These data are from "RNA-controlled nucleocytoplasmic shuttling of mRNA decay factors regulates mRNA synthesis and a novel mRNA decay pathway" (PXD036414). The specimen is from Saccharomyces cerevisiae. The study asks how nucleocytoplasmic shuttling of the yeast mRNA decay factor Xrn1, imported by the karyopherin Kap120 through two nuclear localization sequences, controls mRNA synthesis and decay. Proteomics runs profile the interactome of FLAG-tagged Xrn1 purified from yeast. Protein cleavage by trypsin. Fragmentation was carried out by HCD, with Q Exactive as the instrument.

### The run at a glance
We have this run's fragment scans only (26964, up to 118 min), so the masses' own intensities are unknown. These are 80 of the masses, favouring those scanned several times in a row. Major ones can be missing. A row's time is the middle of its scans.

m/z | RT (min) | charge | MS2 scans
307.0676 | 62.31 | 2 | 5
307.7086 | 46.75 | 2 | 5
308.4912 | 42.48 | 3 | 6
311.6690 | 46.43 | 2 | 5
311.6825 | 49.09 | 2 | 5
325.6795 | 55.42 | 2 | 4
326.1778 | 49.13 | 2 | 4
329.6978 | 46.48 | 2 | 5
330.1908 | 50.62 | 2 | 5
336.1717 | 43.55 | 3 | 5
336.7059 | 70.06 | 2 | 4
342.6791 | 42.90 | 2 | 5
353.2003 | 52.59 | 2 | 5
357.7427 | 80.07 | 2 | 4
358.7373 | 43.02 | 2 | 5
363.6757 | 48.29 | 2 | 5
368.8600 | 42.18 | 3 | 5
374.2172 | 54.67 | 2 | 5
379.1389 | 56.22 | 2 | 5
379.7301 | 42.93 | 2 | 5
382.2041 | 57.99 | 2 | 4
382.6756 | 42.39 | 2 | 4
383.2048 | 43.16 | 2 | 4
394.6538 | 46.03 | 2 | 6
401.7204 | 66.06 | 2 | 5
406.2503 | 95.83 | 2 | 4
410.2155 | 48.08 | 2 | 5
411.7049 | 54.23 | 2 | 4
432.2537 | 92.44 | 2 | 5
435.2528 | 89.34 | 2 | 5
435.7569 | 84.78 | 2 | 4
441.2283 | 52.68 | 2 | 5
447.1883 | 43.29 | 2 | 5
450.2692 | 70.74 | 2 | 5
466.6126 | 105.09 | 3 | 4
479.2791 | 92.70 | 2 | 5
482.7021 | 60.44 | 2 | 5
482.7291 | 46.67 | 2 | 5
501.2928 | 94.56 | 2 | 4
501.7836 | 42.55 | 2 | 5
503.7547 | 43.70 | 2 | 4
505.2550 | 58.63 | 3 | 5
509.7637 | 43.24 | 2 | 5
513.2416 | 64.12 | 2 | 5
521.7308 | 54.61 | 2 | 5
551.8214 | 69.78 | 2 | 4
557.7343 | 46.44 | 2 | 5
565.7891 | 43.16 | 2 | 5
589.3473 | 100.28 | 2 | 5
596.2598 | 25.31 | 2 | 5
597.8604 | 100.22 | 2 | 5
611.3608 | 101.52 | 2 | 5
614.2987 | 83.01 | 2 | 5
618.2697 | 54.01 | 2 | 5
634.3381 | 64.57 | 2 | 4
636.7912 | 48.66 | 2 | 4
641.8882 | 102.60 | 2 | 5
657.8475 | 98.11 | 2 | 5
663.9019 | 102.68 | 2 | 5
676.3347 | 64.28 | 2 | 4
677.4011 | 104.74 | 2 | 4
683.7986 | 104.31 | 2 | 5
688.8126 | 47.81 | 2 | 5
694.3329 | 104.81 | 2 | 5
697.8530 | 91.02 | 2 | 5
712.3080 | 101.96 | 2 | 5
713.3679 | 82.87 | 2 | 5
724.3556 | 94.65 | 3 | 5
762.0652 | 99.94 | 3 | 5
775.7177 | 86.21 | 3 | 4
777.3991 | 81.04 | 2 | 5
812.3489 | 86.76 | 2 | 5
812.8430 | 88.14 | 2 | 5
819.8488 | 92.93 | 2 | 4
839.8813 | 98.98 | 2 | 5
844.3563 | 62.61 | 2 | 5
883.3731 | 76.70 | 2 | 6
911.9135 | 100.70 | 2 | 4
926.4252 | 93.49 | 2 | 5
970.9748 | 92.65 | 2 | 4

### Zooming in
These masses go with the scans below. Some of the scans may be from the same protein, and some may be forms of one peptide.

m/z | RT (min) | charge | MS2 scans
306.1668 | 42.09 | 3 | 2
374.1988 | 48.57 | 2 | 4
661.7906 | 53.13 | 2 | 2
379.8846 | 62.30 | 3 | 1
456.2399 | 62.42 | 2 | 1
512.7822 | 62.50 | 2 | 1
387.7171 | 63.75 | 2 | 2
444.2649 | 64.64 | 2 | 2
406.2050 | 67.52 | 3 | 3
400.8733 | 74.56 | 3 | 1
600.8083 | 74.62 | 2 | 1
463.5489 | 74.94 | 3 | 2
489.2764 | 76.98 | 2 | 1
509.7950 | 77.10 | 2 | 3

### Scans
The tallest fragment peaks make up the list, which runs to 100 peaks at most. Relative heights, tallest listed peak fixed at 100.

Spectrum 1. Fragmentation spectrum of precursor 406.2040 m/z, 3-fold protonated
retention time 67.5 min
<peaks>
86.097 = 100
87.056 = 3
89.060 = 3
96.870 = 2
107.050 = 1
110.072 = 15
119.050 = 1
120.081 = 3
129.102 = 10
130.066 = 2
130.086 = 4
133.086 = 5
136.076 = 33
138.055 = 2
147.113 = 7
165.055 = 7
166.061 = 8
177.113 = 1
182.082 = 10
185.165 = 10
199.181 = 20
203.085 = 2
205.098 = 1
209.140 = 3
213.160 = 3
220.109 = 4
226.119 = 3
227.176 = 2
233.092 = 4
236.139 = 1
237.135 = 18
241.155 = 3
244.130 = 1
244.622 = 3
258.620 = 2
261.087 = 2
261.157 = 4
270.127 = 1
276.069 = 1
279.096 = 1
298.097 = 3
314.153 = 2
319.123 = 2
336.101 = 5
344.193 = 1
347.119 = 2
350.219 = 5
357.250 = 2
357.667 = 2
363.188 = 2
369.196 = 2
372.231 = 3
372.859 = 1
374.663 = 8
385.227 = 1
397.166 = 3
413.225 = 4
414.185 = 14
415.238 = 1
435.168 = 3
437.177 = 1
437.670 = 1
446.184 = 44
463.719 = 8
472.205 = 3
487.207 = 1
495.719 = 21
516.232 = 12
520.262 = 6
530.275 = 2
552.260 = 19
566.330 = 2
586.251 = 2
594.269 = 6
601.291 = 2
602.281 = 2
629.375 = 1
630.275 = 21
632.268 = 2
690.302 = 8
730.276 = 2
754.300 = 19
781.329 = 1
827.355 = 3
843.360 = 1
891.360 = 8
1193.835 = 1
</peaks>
Likeliest peptide: IIVHC(cam)WM(ox)NK
How sure: 0.99
Next best: nothing close
Source protein: Cell division control protein 73 (CDC73, Q06697)
Labelled peaks:
86.097: Imm-L/I
87.056: Imm-N
110.072: Imm-H
129.102: y1-H2O+
130.086: y1-NH3+
147.113: y1+
185.165: int(IV-CO)
199.181: a2+
209.140: int(VH-CO)
213.160: int(IV)
227.176: b2+
237.135: int(VH)
244.130: y2-NH3+
261.157: y2+
298.097: int(HC(cam))
319.123: int(C(cam)W-CO)
344.193: y3-CH4SO+
347.119: int(C(cam)W)
350.219: int(IVH)
397.166: int(VHC(cam))
414.185: y6-CH4SO++
437.670: y6-NH3++
446.184: y6++
463.719: y7-CH4SO++
487.207: y7-NH3++
495.719: y7++
520.262: y8-CH4SO++
530.275: y4-CH4SO+
552.260: y8++
594.269: y4+
690.302: y5-CH4SO+
754.300: y5+
891.360: y6+

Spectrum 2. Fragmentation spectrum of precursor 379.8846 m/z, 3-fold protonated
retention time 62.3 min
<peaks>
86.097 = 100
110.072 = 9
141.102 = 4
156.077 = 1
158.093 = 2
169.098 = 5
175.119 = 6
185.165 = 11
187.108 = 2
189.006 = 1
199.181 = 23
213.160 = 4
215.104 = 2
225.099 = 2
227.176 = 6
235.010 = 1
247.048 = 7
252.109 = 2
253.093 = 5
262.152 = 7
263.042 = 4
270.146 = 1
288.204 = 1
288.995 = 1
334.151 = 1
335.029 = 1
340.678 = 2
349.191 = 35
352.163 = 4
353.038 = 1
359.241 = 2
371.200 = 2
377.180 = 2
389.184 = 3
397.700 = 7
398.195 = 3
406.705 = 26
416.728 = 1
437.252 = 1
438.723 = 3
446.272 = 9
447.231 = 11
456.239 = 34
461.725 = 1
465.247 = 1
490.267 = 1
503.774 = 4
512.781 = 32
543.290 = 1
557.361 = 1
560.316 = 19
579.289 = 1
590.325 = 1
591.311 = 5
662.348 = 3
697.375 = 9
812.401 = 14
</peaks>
Likeliest peptide: ILVDHNSALR
How sure: 0.99
Next best: nothing close
Source protein: Cell division control protein 73 (CDC73, Q06697)
Labelled peaks:
86.097: Imm-L/I
110.072: Imm-H
158.093: y1-NH3+
175.119: y1+
185.165: int(LV-CO)
187.108: int(VD-CO)
199.181: a2+
213.160: int(LV)
215.104: int(VD)
225.099: int(DH-CO)
227.176: b2+
252.109: int(HN)
253.093: int(DH)
288.204: y2+
340.678: y6-NH3++
349.191: y6++
352.163: int(VDH)
359.241: y3+
397.700: y7-H2O++
398.195: y7-NH3++
406.705: y7++
446.272: y4+
447.231: y8-H2O++
456.239: y8++
465.247: int(LVDH)
503.774: y9-H2O++
512.781: y9++
543.290: y5-NH3+
560.316: y5+
697.375: y6+
812.401: y7+

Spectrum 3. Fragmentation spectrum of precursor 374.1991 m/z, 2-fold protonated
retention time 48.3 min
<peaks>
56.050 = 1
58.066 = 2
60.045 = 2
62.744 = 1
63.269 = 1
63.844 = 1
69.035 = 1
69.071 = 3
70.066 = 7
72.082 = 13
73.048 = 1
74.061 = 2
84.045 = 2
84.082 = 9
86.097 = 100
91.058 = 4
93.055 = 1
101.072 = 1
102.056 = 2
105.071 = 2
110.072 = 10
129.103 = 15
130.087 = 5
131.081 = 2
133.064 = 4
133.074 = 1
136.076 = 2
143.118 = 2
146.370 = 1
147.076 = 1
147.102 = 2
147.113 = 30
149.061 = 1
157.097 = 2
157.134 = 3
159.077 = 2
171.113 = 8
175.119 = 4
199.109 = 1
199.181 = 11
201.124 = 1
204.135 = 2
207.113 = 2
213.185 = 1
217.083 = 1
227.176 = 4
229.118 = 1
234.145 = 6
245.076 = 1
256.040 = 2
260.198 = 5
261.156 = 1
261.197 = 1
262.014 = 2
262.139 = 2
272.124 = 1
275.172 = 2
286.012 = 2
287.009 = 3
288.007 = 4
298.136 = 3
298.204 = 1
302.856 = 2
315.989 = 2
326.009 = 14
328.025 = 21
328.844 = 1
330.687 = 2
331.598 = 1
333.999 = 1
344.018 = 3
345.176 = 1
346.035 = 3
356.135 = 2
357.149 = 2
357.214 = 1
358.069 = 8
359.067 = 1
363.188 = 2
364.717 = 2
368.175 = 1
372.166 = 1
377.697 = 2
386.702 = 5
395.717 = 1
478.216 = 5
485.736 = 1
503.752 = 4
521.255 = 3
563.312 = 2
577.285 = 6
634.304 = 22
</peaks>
Likeliest peptide: IGVDESK
How sure: 0.99
Next best: nothing close
Source protein: Glycine--tRNA ligase 1, mitochondrial (GRS1, P38088)
Labelled peaks:
60.045: Imm-S
72.082: Imm-V
84.045: Imm-E-H2O
84.082: Imm-K-NH3
86.097: Imm-L/I
102.056: Imm-E
129.103: y1-H2O+
130.087: y1-NH3+
143.118: a2+
147.113: y1+
157.097: int(GV)
171.113: b2+
217.083: int(ES)
234.145: y2+
245.076: int(DE)
272.124: int(GVD)
345.176: y3-H2O+
363.188: y3+
478.216: y4+
577.285: y5+
634.304: y6+

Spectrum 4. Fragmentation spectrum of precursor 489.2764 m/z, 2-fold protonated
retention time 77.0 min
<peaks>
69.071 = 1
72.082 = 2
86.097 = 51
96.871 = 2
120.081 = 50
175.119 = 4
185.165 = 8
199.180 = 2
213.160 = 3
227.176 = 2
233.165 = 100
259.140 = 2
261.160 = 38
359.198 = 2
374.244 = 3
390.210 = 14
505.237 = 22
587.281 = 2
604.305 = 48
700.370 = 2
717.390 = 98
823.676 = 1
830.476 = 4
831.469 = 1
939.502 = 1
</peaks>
Likeliest peptide: FIIVDNTR
How sure: 0.99
Next best: nothing close
Source protein: Cell division control protein 73 (CDC73, Q06697)
Labelled peaks:
72.082: Imm-V
86.097: Imm-L/I
120.081: Imm-F
175.119: y1+
185.165: int(IV-CO)
199.180: int(II-CO)
213.160: int(IV)
227.176: int(II)
233.165: a2+
259.140: y2-NH3+
261.160: b2+
359.198: y6++
374.244: b3+
390.210: y3+
505.237: y4+
587.281: y5-NH3+
604.305: y5+
700.370: y6-NH3+
717.390: y6+
830.476: y7+

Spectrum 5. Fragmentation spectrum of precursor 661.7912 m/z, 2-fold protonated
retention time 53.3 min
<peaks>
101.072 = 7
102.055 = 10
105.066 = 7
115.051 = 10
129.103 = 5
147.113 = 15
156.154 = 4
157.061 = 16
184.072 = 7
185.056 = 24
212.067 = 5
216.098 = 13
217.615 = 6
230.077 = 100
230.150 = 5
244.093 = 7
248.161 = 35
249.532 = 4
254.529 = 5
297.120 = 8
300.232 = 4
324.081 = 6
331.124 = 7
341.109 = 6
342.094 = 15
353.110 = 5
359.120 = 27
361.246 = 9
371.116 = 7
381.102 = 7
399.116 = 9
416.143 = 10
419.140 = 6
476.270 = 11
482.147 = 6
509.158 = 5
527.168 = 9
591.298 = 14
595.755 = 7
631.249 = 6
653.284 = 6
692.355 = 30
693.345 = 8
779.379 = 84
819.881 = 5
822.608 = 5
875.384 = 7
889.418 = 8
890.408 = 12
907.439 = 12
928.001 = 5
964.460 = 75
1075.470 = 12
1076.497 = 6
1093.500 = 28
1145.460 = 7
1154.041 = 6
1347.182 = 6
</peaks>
Likeliest peptide: NN(deam)EGQSTDDITK
How sure: 0.75
Next best: N(deam)NEGQSTDDITK (confidence 0.20)
These differ only in where the modification sits.
Source protein: Cell division control protein 73 (CDC73, Q06697)
Labelled peaks (best match):
101.072: Imm-Q
102.055: Imm-E
129.103: y1-H2O+
147.113: y1+
212.067: b2-H2O+
216.098: int(QS)
230.077: b2+
230.150: y2-H2O+
248.161: y2+
331.124: a3+
341.109: b3-H2O+
342.094: b3-NH3+
359.120: b3+
361.246: y3+
399.116: b4-NH3+
416.143: b4+
419.140: int(STDD)
476.270: y4+
527.168: b5-NH3+
591.298: y5+
653.284: precursor-NH3++
692.355: y6+
779.379: y7+
889.418: y8-H2O+
890.408: y8-NH3+
907.439: y8+
964.460: y9+
1093.500: y10+

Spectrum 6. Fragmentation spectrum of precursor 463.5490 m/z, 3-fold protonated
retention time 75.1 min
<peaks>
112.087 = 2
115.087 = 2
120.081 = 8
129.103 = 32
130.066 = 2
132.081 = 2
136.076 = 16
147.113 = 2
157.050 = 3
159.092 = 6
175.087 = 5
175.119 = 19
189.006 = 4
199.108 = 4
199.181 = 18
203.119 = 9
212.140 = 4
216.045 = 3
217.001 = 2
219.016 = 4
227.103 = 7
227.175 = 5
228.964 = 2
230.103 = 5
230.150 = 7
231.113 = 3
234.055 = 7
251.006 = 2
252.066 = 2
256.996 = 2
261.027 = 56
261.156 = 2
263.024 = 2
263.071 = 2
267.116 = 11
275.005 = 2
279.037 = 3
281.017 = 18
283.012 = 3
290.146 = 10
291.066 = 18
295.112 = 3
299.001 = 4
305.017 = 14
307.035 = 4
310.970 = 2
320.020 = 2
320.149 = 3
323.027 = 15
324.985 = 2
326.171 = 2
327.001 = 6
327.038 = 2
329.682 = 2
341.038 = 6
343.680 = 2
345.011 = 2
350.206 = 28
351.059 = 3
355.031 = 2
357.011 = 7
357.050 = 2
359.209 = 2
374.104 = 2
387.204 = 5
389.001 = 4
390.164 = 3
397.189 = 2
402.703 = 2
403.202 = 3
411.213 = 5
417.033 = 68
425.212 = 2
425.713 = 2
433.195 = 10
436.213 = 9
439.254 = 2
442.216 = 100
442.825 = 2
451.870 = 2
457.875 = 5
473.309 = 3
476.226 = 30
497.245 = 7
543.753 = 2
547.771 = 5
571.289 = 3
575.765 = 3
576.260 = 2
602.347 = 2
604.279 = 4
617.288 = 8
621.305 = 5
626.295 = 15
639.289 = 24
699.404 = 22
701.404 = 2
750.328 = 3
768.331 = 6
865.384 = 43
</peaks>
Likeliest peptide: M(ox)FTKPEYWDR
How sure: 0.99
Next best: nothing close
Source protein: Cell division control protein 73 (CDC73, Q06697)
Labelled peaks:
112.087: Imm-R-NH3
120.081: Imm-F
136.076: Imm-Y
159.092: Imm-W
175.119: y1+
230.103: y3-NH3++
231.113: b2-CH4SO+
267.116: a2+
290.146: y2+
295.112: b2+
320.149: y4++
390.164: int(PEY)
433.195: y6++
442.216: precursor-CH4SO+++
457.875: precursor-NH3+++
476.226: y3+
497.245: y7++
547.771: y8++
604.279: b5-NH3+
621.305: b5+
639.289: y4+
750.328: y5-H2O+
768.331: y5+
865.384: y6+

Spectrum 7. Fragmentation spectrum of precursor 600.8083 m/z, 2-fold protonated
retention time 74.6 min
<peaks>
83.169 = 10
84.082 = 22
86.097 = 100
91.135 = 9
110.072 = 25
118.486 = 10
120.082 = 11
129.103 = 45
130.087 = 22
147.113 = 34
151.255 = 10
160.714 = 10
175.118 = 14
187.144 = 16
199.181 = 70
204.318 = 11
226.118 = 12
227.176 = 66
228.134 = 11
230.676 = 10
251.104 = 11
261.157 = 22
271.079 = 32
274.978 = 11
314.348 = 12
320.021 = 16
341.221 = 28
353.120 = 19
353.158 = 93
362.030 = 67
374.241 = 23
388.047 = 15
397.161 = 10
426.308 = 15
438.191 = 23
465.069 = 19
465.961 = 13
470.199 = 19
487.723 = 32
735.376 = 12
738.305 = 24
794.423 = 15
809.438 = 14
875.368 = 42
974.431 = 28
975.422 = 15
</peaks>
Against scan 1, this peptide measures about 15.99 Da lighter. The peaks in common include that scan's b2+, y1+ and y2+. Moved by the same mass, divided by the ion's charge: that scan's y5+ to 738.305, y6+ to 875.368, y6++ to 438.191, y7++ to 487.723.
Likeliest peptide: IIVHC(cam)WMNK
How sure: 0.99
Next best: nothing close
Source protein: Cell division control protein 73 (CDC73, Q06697)
Labelled peaks:
84.082: Imm-K-NH3
86.097: Imm-L/I
110.072: Imm-H
129.103: y1-H2O+
130.087: y1-NH3+
147.113: y1+
199.181: a2+
227.176: b2+
261.157: y2+
438.191: y6++
487.723: y7++
738.305: y5+
875.368: y6+
974.431: y7+

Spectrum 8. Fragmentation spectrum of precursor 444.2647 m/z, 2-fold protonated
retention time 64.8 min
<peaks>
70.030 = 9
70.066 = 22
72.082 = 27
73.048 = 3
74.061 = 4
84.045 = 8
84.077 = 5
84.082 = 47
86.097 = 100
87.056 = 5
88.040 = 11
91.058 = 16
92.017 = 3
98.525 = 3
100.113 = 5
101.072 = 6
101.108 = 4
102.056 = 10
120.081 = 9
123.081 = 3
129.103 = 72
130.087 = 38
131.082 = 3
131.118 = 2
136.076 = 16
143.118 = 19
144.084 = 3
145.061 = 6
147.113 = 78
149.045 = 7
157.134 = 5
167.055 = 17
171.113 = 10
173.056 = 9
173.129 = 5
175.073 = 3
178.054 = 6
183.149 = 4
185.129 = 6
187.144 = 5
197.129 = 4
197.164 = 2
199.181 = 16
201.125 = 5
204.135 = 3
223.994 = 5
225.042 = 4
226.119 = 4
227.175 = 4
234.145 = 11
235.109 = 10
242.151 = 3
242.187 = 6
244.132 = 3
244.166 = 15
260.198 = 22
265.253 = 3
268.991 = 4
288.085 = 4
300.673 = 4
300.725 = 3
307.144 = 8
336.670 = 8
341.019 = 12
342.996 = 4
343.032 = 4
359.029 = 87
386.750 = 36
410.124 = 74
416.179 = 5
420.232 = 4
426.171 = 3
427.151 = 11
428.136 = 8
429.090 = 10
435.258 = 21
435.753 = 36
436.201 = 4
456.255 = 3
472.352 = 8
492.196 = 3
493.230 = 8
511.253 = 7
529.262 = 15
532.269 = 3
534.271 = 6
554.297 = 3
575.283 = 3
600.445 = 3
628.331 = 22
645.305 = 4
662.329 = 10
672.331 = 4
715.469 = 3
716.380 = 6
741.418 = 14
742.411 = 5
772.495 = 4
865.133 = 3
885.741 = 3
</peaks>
Likeliest peptide: N(deam)GDKLVLK
How sure: 0.99
Next best: nothing close
Source protein: Cell division control protein 73 (CDC73, Q06697)
Labelled peaks:
72.082: Imm-V
84.082: Imm-K-NH3
86.097: Imm-L/I
88.040: a1+
101.108: Imm-K
129.103: y1-H2O+
130.087: y1-NH3+
145.061: a2+
147.113: y1+
173.056: b2+
242.187: y2-H2O+
260.198: y2+
288.085: b3+
300.725: y5++
386.750: y7++
416.179: b4+
435.258: precursor-H2O++
435.753: precursor-NH3++
472.352: y4+
511.253: b5-H2O+
529.262: b5+
600.445: y5+
628.331: b6+
715.469: y6+
741.418: b7+
772.495: y7+

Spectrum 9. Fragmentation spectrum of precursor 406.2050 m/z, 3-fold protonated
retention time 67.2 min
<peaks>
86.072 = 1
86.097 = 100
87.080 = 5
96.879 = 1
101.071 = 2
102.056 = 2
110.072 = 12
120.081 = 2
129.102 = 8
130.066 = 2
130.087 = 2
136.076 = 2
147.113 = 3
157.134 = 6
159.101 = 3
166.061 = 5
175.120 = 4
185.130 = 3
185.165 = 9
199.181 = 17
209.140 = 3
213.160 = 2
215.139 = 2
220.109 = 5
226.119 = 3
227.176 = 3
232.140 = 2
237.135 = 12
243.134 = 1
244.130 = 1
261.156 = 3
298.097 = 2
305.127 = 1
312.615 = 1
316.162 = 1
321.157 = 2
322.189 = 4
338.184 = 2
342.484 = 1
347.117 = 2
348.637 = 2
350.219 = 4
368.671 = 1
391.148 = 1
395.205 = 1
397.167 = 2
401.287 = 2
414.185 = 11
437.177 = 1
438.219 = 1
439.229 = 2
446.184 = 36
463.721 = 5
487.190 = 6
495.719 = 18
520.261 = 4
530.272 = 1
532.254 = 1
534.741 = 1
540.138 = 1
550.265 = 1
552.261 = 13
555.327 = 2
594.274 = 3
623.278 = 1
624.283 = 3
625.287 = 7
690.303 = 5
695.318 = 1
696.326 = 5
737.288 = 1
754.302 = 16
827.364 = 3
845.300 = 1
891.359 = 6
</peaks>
Same precursor as scan 1 and at about the same time. Shared peaks include scan 1's y1+, y2+, y4+, y5+, y6+, y6++, y7++ and y8++.
Likeliest peptide: IIVHC(cam)WM(ox)NK
How sure: 0.99
Next best: nothing close
Source protein: Cell division control protein 73 (CDC73, Q06697)
Labelled peaks:
86.097: Imm-L/I
110.072: Imm-H
129.102: y1-H2O+
130.087: y1-NH3+
147.113: y1+
185.165: int(IV-CO)
199.181: a2+
209.140: int(VH-CO)
213.160: int(IV)
227.176: b2+
237.135: int(VH)
244.130: y2-NH3+
261.156: y2+
298.097: int(HC(cam))
347.117: int(C(cam)W)
350.219: int(IVH)
397.167: int(VHC(cam))
414.185: y6-CH4SO++
446.184: y6++
463.721: y7-CH4SO++
495.719: y7++
520.261: y8-CH4SO++
530.272: y4-CH4SO+
552.261: y8++
594.274: y4+
690.303: y5-CH4SO+
754.302: y5+
827.364: y6-CH4SO+
891.359: y6+

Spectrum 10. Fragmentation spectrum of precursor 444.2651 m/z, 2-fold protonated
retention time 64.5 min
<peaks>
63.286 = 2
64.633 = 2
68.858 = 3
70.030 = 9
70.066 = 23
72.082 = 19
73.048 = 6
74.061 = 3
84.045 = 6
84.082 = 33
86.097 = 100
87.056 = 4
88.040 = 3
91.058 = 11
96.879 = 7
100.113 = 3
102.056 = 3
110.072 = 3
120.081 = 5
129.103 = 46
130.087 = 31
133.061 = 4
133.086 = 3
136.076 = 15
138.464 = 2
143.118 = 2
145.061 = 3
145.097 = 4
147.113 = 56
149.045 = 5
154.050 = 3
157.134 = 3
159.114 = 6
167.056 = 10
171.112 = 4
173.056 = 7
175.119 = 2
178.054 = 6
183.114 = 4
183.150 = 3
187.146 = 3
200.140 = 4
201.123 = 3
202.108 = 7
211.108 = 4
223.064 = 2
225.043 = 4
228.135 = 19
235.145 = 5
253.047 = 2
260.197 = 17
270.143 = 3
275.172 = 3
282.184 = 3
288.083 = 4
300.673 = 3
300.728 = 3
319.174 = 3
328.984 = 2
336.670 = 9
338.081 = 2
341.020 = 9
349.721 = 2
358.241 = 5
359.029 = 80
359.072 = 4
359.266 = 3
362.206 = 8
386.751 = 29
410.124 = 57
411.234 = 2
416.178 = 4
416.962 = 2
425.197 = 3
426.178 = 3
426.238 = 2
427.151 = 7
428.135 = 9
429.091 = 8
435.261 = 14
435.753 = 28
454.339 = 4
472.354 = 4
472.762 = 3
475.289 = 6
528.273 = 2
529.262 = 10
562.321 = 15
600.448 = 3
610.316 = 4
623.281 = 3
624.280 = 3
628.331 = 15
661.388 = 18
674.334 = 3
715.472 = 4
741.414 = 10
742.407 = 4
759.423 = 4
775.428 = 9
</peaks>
The same precursor as scan 8 and at about the same time. The peaks in common include that scan's b7+, y1+, y2+, y4+, y5+, y5++, y6+ and y7++.
Likeliest peptide: N(deam)GDKLVLK
How sure: 0.99
Next best: nothing close
Source protein: Cell division control protein 73 (CDC73, Q06697)
Labelled peaks:
72.082: Imm-V
84.082: Imm-K-NH3
86.097: Imm-L/I
88.040: a1+
129.103: y1-H2O+
130.087: y1-NH3+
145.061: a2+
147.113: y1+
173.056: b2+
260.197: y2+
288.083: b3+
300.728: y5++
358.241: y6++
359.266: y3+
362.206: b7-H2O++
386.751: y7++
416.178: b4+
435.261: precursor-H2O++
435.753: precursor-NH3++
454.339: y4-H2O+
472.354: y4+
529.262: b5+
600.448: y5+
610.316: b6-H2O+
628.331: b6+
715.472: y6+
741.414: b7+

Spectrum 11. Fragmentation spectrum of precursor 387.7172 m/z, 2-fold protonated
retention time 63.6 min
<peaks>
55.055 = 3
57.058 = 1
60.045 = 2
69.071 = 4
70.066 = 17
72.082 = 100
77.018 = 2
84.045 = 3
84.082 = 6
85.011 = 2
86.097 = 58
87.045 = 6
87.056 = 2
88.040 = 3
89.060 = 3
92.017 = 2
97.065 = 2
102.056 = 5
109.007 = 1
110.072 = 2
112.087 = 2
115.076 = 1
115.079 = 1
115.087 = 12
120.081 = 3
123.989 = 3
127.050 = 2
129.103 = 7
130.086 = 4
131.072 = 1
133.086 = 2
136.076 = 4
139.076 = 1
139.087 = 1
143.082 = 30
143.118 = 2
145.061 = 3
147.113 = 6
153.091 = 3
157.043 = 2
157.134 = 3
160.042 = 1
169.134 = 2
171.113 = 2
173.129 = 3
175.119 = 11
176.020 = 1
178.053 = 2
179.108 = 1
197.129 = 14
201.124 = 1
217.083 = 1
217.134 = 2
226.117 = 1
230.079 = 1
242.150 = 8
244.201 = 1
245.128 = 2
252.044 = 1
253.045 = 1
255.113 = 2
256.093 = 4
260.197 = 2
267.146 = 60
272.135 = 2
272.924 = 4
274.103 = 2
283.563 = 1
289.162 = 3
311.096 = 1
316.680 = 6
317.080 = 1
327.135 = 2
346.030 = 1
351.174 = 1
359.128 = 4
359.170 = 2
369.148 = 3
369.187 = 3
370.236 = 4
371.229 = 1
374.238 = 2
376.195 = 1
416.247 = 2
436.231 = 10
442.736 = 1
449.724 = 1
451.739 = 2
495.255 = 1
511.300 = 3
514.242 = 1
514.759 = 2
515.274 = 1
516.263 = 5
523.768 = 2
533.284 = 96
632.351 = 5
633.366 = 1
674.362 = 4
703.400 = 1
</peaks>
Likeliest peptide: AAVPFNR
How sure: 0.99
Next best: nothing close
Source protein: Glycine--tRNA ligase 1, mitochondrial (GRS1, P38088)
Labelled peaks:
70.066: Imm-P
72.082: Imm-V
87.056: Imm-N
112.087: Imm-R-NH3
115.087: a2+
120.081: Imm-F
143.082: b2+
143.118: int(AV-CO)
169.134: int(VP-CO)
171.113: int(AV)
175.119: y1+
197.129: int(VP)
217.134: int(PF-CO)
242.150: b3+
245.128: int(PF)
267.146: y4++
272.135: y2-NH3+
289.162: y2+
316.680: y5++
359.170: int(PFN)
436.231: y3+
515.274: y4-H2O+
516.263: y4-NH3+
533.284: y4+
632.351: y5+

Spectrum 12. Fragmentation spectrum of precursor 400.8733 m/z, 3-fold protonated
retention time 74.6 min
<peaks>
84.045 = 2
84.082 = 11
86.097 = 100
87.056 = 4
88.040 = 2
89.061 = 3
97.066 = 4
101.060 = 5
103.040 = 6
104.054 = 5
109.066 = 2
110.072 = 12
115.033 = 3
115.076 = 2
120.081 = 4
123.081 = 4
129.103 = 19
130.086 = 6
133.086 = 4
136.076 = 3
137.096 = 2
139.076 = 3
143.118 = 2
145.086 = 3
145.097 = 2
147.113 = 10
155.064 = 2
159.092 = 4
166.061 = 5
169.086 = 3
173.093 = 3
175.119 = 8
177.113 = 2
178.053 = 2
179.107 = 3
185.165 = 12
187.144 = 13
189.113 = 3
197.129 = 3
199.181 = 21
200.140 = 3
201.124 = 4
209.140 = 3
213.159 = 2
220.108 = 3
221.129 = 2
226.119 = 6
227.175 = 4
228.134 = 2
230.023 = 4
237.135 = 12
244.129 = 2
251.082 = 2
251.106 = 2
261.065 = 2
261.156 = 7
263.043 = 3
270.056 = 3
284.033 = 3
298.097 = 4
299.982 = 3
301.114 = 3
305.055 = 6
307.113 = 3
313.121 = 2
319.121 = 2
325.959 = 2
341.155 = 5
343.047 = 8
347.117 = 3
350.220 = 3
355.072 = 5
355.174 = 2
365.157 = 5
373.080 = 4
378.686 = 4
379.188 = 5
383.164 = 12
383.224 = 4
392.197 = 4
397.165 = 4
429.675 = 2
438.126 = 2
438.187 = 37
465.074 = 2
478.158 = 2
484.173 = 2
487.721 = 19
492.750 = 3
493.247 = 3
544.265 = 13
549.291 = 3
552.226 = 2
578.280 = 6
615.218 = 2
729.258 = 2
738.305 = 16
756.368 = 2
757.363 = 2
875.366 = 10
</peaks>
Same neutral mass as scan 7, at another charge and at about the same time. Shared peaks include that scan's b2+, y1+, y2+, y5+, y6+, y6++ and y7++.
Likeliest peptide: IIVHC(cam)WMNK
How sure: 0.99
Next best: nothing close
Source protein: Cell division control protein 73 (CDC73, Q06697)
Labelled peaks:
84.082: Imm-K-NH3
86.097: Imm-L/I
87.056: Imm-N
104.054: Imm-M
110.072: Imm-H
129.103: y1-H2O+
130.086: y1-NH3+
147.113: y1+
159.092: Imm-W
185.165: int(IV-CO)
199.181: a2+
209.140: int(VH-CO)
213.159: int(IV)
227.175: b2+
237.135: int(VH)
244.129: y2-NH3+
261.156: y2+
298.097: int(HC(cam))
319.121: int(C(cam)W-CO)
347.117: int(C(cam)W)
350.220: int(IVH)
392.197: y3+
397.165: int(VHC(cam))
429.675: y6-NH3++
438.187: y6++
478.158: int(C(cam)WM)
484.173: int(HC(cam)W)
487.721: y7++
544.265: y8++
578.280: y4+
615.218: int(HC(cam)WM)
738.305: y5+
875.366: y6+

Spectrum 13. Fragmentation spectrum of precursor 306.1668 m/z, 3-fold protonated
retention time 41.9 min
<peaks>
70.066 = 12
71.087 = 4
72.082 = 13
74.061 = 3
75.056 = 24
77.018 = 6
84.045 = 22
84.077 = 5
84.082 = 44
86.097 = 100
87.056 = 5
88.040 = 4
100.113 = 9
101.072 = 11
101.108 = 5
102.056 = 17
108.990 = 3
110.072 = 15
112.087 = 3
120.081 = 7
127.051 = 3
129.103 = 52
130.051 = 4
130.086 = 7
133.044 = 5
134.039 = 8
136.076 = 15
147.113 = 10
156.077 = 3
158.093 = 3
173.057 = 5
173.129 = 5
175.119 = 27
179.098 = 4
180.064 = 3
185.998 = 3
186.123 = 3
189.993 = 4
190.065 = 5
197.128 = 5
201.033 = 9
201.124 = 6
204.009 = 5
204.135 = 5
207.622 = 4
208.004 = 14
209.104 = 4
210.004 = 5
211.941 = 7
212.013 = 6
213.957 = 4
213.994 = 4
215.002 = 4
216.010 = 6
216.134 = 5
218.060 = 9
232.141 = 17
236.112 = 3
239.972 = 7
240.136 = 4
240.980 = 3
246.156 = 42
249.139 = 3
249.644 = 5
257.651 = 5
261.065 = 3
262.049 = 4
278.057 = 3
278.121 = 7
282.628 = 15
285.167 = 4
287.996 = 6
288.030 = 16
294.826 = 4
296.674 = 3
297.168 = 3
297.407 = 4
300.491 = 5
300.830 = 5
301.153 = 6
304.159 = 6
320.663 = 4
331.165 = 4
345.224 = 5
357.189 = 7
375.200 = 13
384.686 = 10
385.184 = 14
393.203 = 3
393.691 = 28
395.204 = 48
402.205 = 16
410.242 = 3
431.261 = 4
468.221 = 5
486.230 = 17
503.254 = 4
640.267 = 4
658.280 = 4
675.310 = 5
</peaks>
Likeliest peptide: LKGDQEAR
How sure: 0.99
Next best: nothing close
Source protein: Glycine--tRNA ligase 1, mitochondrial (GRS1, P38088)
Labelled peaks:
84.045: Imm-E-H2O
84.082: Imm-K-NH3
86.097: Imm-L/I
88.040: Imm-D
101.072: Imm-Q
101.108: Imm-K
102.056: Imm-E
112.087: Imm-R-NH3
158.093: y1-NH3+
175.119: y1+
179.098: y3-H2O++
207.622: b4++
246.156: y2+
300.491: precursor-NH3+++
301.153: int(KGD)
357.189: y3-H2O+
375.200: y3+
393.203: y7-H2O++
393.691: y7-NH3++
402.205: y7++
486.230: y4-NH3+
503.254: y4+
658.280: y6-NH3+
675.310: y6+

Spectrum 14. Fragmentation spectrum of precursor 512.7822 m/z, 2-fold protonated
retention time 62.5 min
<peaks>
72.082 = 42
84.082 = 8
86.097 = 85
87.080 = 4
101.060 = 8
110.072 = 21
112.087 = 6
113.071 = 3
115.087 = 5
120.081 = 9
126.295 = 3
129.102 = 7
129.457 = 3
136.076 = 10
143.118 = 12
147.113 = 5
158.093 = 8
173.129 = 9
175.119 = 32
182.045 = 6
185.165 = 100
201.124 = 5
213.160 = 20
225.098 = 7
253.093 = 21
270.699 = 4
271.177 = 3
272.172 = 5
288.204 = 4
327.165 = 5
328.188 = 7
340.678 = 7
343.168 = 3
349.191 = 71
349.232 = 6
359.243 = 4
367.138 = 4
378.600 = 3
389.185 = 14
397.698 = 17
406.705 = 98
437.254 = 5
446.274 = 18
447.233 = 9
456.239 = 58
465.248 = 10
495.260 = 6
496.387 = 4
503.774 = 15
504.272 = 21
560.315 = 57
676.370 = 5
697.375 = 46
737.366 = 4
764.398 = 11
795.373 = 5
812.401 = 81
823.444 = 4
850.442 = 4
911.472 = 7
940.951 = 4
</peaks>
Relative to scan 2, the neutral mass is about 113.08 Da lighter. Recurring here: scan 2's y3+, y4+, y5+, y6+, y6++, y7+, y7++ and y8++.
Likeliest peptide: LVDHNSALR
How sure: 0.99
Next best: nothing close
Source protein: Cell division control protein 73 (CDC73, Q06697)
Labelled peaks:
72.082: Imm-V
86.097: Imm-L/I
110.072: Imm-H
112.087: Imm-R-NH3
158.093: y1-NH3+
175.119: y1+
185.165: a2+
213.160: b2+
225.098: int(DH-CO)
253.093: int(DH)
271.177: y2-NH3+
288.204: y2+
328.188: b3+
340.678: y6-NH3++
349.191: y6++
359.243: y3+
367.138: int(DHN)
397.698: y7-H2O++
406.705: y7++
437.254: a4+
446.274: y4+
447.233: b4-H2O+
456.239: y8++
465.248: b4+
503.774: precursor-H2O++
504.272: precursor-NH3++
560.315: y5+
697.375: y6+
737.366: b7+
795.373: y7-NH3+
812.401: y7+
850.442: b8+
911.472: y8+

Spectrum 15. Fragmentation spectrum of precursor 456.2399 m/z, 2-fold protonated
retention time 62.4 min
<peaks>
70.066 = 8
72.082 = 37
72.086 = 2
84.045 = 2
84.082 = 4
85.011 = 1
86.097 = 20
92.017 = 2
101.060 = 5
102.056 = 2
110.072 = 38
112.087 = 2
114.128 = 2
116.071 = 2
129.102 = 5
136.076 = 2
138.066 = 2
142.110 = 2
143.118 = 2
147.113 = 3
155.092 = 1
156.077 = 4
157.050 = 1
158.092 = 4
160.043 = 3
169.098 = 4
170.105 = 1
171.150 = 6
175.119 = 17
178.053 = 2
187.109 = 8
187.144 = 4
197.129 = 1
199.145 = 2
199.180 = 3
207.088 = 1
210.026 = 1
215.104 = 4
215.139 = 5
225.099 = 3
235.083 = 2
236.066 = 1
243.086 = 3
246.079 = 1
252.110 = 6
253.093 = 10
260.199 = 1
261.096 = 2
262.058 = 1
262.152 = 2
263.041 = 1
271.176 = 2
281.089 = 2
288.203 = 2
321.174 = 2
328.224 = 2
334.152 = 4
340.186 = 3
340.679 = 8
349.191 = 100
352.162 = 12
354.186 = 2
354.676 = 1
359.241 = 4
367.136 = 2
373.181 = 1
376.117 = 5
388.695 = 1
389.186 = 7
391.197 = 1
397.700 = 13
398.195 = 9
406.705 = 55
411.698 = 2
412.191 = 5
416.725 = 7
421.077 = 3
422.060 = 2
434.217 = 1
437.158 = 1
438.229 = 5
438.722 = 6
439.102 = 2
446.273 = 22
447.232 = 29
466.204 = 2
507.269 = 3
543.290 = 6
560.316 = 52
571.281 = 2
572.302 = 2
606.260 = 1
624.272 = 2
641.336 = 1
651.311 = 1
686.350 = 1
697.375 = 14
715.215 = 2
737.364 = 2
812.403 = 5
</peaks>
Relative to scan 14, this peptide measures about 113.08 Da lighter. The peaks in common include that scan's y2+, y3+, y4+, y5+, y6+, y6++, y7+ and y7++. Moved by the same mass: that scan's b3+ to 215.104 (b2+ here), b4+ to 352.162 (b3+ here), b7+ to 624.272 (b6+ here), b8+ to 737.364 (b7+ here).
Likeliest peptide: VDHNSALR
How sure: 0.99
Next best: nothing close
Source protein: Cell division control protein 73 (CDC73, Q06697)
Labelled peaks:
72.082: Imm-V
86.097: Imm-L/I
110.072: Imm-H
112.087: Imm-R-NH3
158.092: y1-NH3+
175.119: y1+
187.109: a2+
215.104: b2+
225.099: int(DH-CO)
252.110: int(HN)
253.093: int(DH)
271.176: y2-NH3+
288.203: y2+
334.152: b3-H2O+
340.186: y6-H2O++
340.679: y6-NH3++
349.191: y6++
352.162: b3+
359.241: y3+
367.136: int(DHN)
397.700: y7-H2O++
398.195: y7-NH3++
406.705: y7++
446.273: y4+
447.232: precursor-H2O++
466.204: b4+
543.290: y5-NH3+
560.316: y5+
606.260: b6-H2O+
624.272: b6+
697.375: y6+
737.364: b7+
812.403: y7+

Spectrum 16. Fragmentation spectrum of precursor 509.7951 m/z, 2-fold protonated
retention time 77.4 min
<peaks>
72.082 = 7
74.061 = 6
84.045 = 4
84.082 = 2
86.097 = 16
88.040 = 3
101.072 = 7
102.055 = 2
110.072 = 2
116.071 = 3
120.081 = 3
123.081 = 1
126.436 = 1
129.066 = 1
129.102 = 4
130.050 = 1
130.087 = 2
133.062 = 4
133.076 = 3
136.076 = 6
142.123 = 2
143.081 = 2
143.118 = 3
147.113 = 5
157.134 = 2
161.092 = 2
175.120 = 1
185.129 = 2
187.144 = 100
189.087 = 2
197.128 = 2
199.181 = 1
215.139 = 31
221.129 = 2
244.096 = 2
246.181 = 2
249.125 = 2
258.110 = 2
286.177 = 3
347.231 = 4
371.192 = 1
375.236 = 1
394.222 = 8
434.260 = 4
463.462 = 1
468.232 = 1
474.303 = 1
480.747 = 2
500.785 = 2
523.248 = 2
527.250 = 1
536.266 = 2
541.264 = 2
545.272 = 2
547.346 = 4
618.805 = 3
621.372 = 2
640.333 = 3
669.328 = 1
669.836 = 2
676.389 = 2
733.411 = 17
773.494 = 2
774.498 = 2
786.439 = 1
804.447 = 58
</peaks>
Likeliest peptide: TLAGELSTVK
How sure: 0.99
Next best: nothing close
Source protein: Cell division control protein 73 (CDC73, Q06697)
Labelled peaks:
72.082: Imm-V
74.061: a1+
84.045: Imm-E-H2O
84.082: Imm-K-NH3
86.097: Imm-L/I
101.072: int(AG-CO)
102.055: Imm-E
129.066: int(AG)
129.102: y1-H2O+
130.087: y1-NH3+
147.113: y1+
157.134: int(LA-CO)
161.092: int(ST-CO)
185.129: int(LA)
187.144: a2+
189.087: int(ST)
197.128: b2-H2O+
215.139: b2+
246.181: y2+
258.110: int(AGE)
286.177: b3+
347.231: y3+
371.192: int(LAGE)
434.260: y4+
500.785: precursor-H2O++
547.346: y5+
676.389: y6+
733.411: y7+
786.439: y8-H2O+
804.447: y8+

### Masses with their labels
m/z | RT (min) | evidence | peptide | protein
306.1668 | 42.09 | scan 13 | LKGDQEAR | GRS1
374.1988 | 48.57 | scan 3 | IGVDESK | GRS1
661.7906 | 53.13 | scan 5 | NN(deam)EGQSTDDITK (site uncertain) | CDC73
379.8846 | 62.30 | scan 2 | ILVDHNSALR | CDC73
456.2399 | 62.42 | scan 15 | VDHNSALR | CDC73
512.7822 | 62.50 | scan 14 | LVDHNSALR | CDC73
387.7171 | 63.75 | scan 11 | AAVPFNR | GRS1
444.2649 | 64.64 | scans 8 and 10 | N(deam)GDKLVLK | CDC73
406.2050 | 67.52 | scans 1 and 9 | IIVHC(cam)WM(ox)NK | CDC73
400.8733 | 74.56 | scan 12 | IIVHC(cam)WMNK | CDC73
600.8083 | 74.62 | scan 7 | IIVHC(cam)WMNK | CDC73
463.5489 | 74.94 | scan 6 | M(ox)FTKPEYWDR | CDC73
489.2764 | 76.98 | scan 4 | FIIVDNTR | CDC73
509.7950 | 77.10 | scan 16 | TLAGELSTVK | CDC73

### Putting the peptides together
- Scans 1, 2, 4, 5, 6, 7, 8, 9, 10, 12, 14, 15 and 16: 9 peptides of Cell division control protein 73 (CDC73, Q06697). These scans cover residues 14-33, 69-77, 137-146, 173-182 and 293-310 of its 393 residues.
- Scans 3, 11 and 13: 3 peptides of Glycine--tRNA ligase 1, mitochondrial (GRS1, P38088). These scans cover residues 34-40, 145-152 and 373-379 of its 690 residues.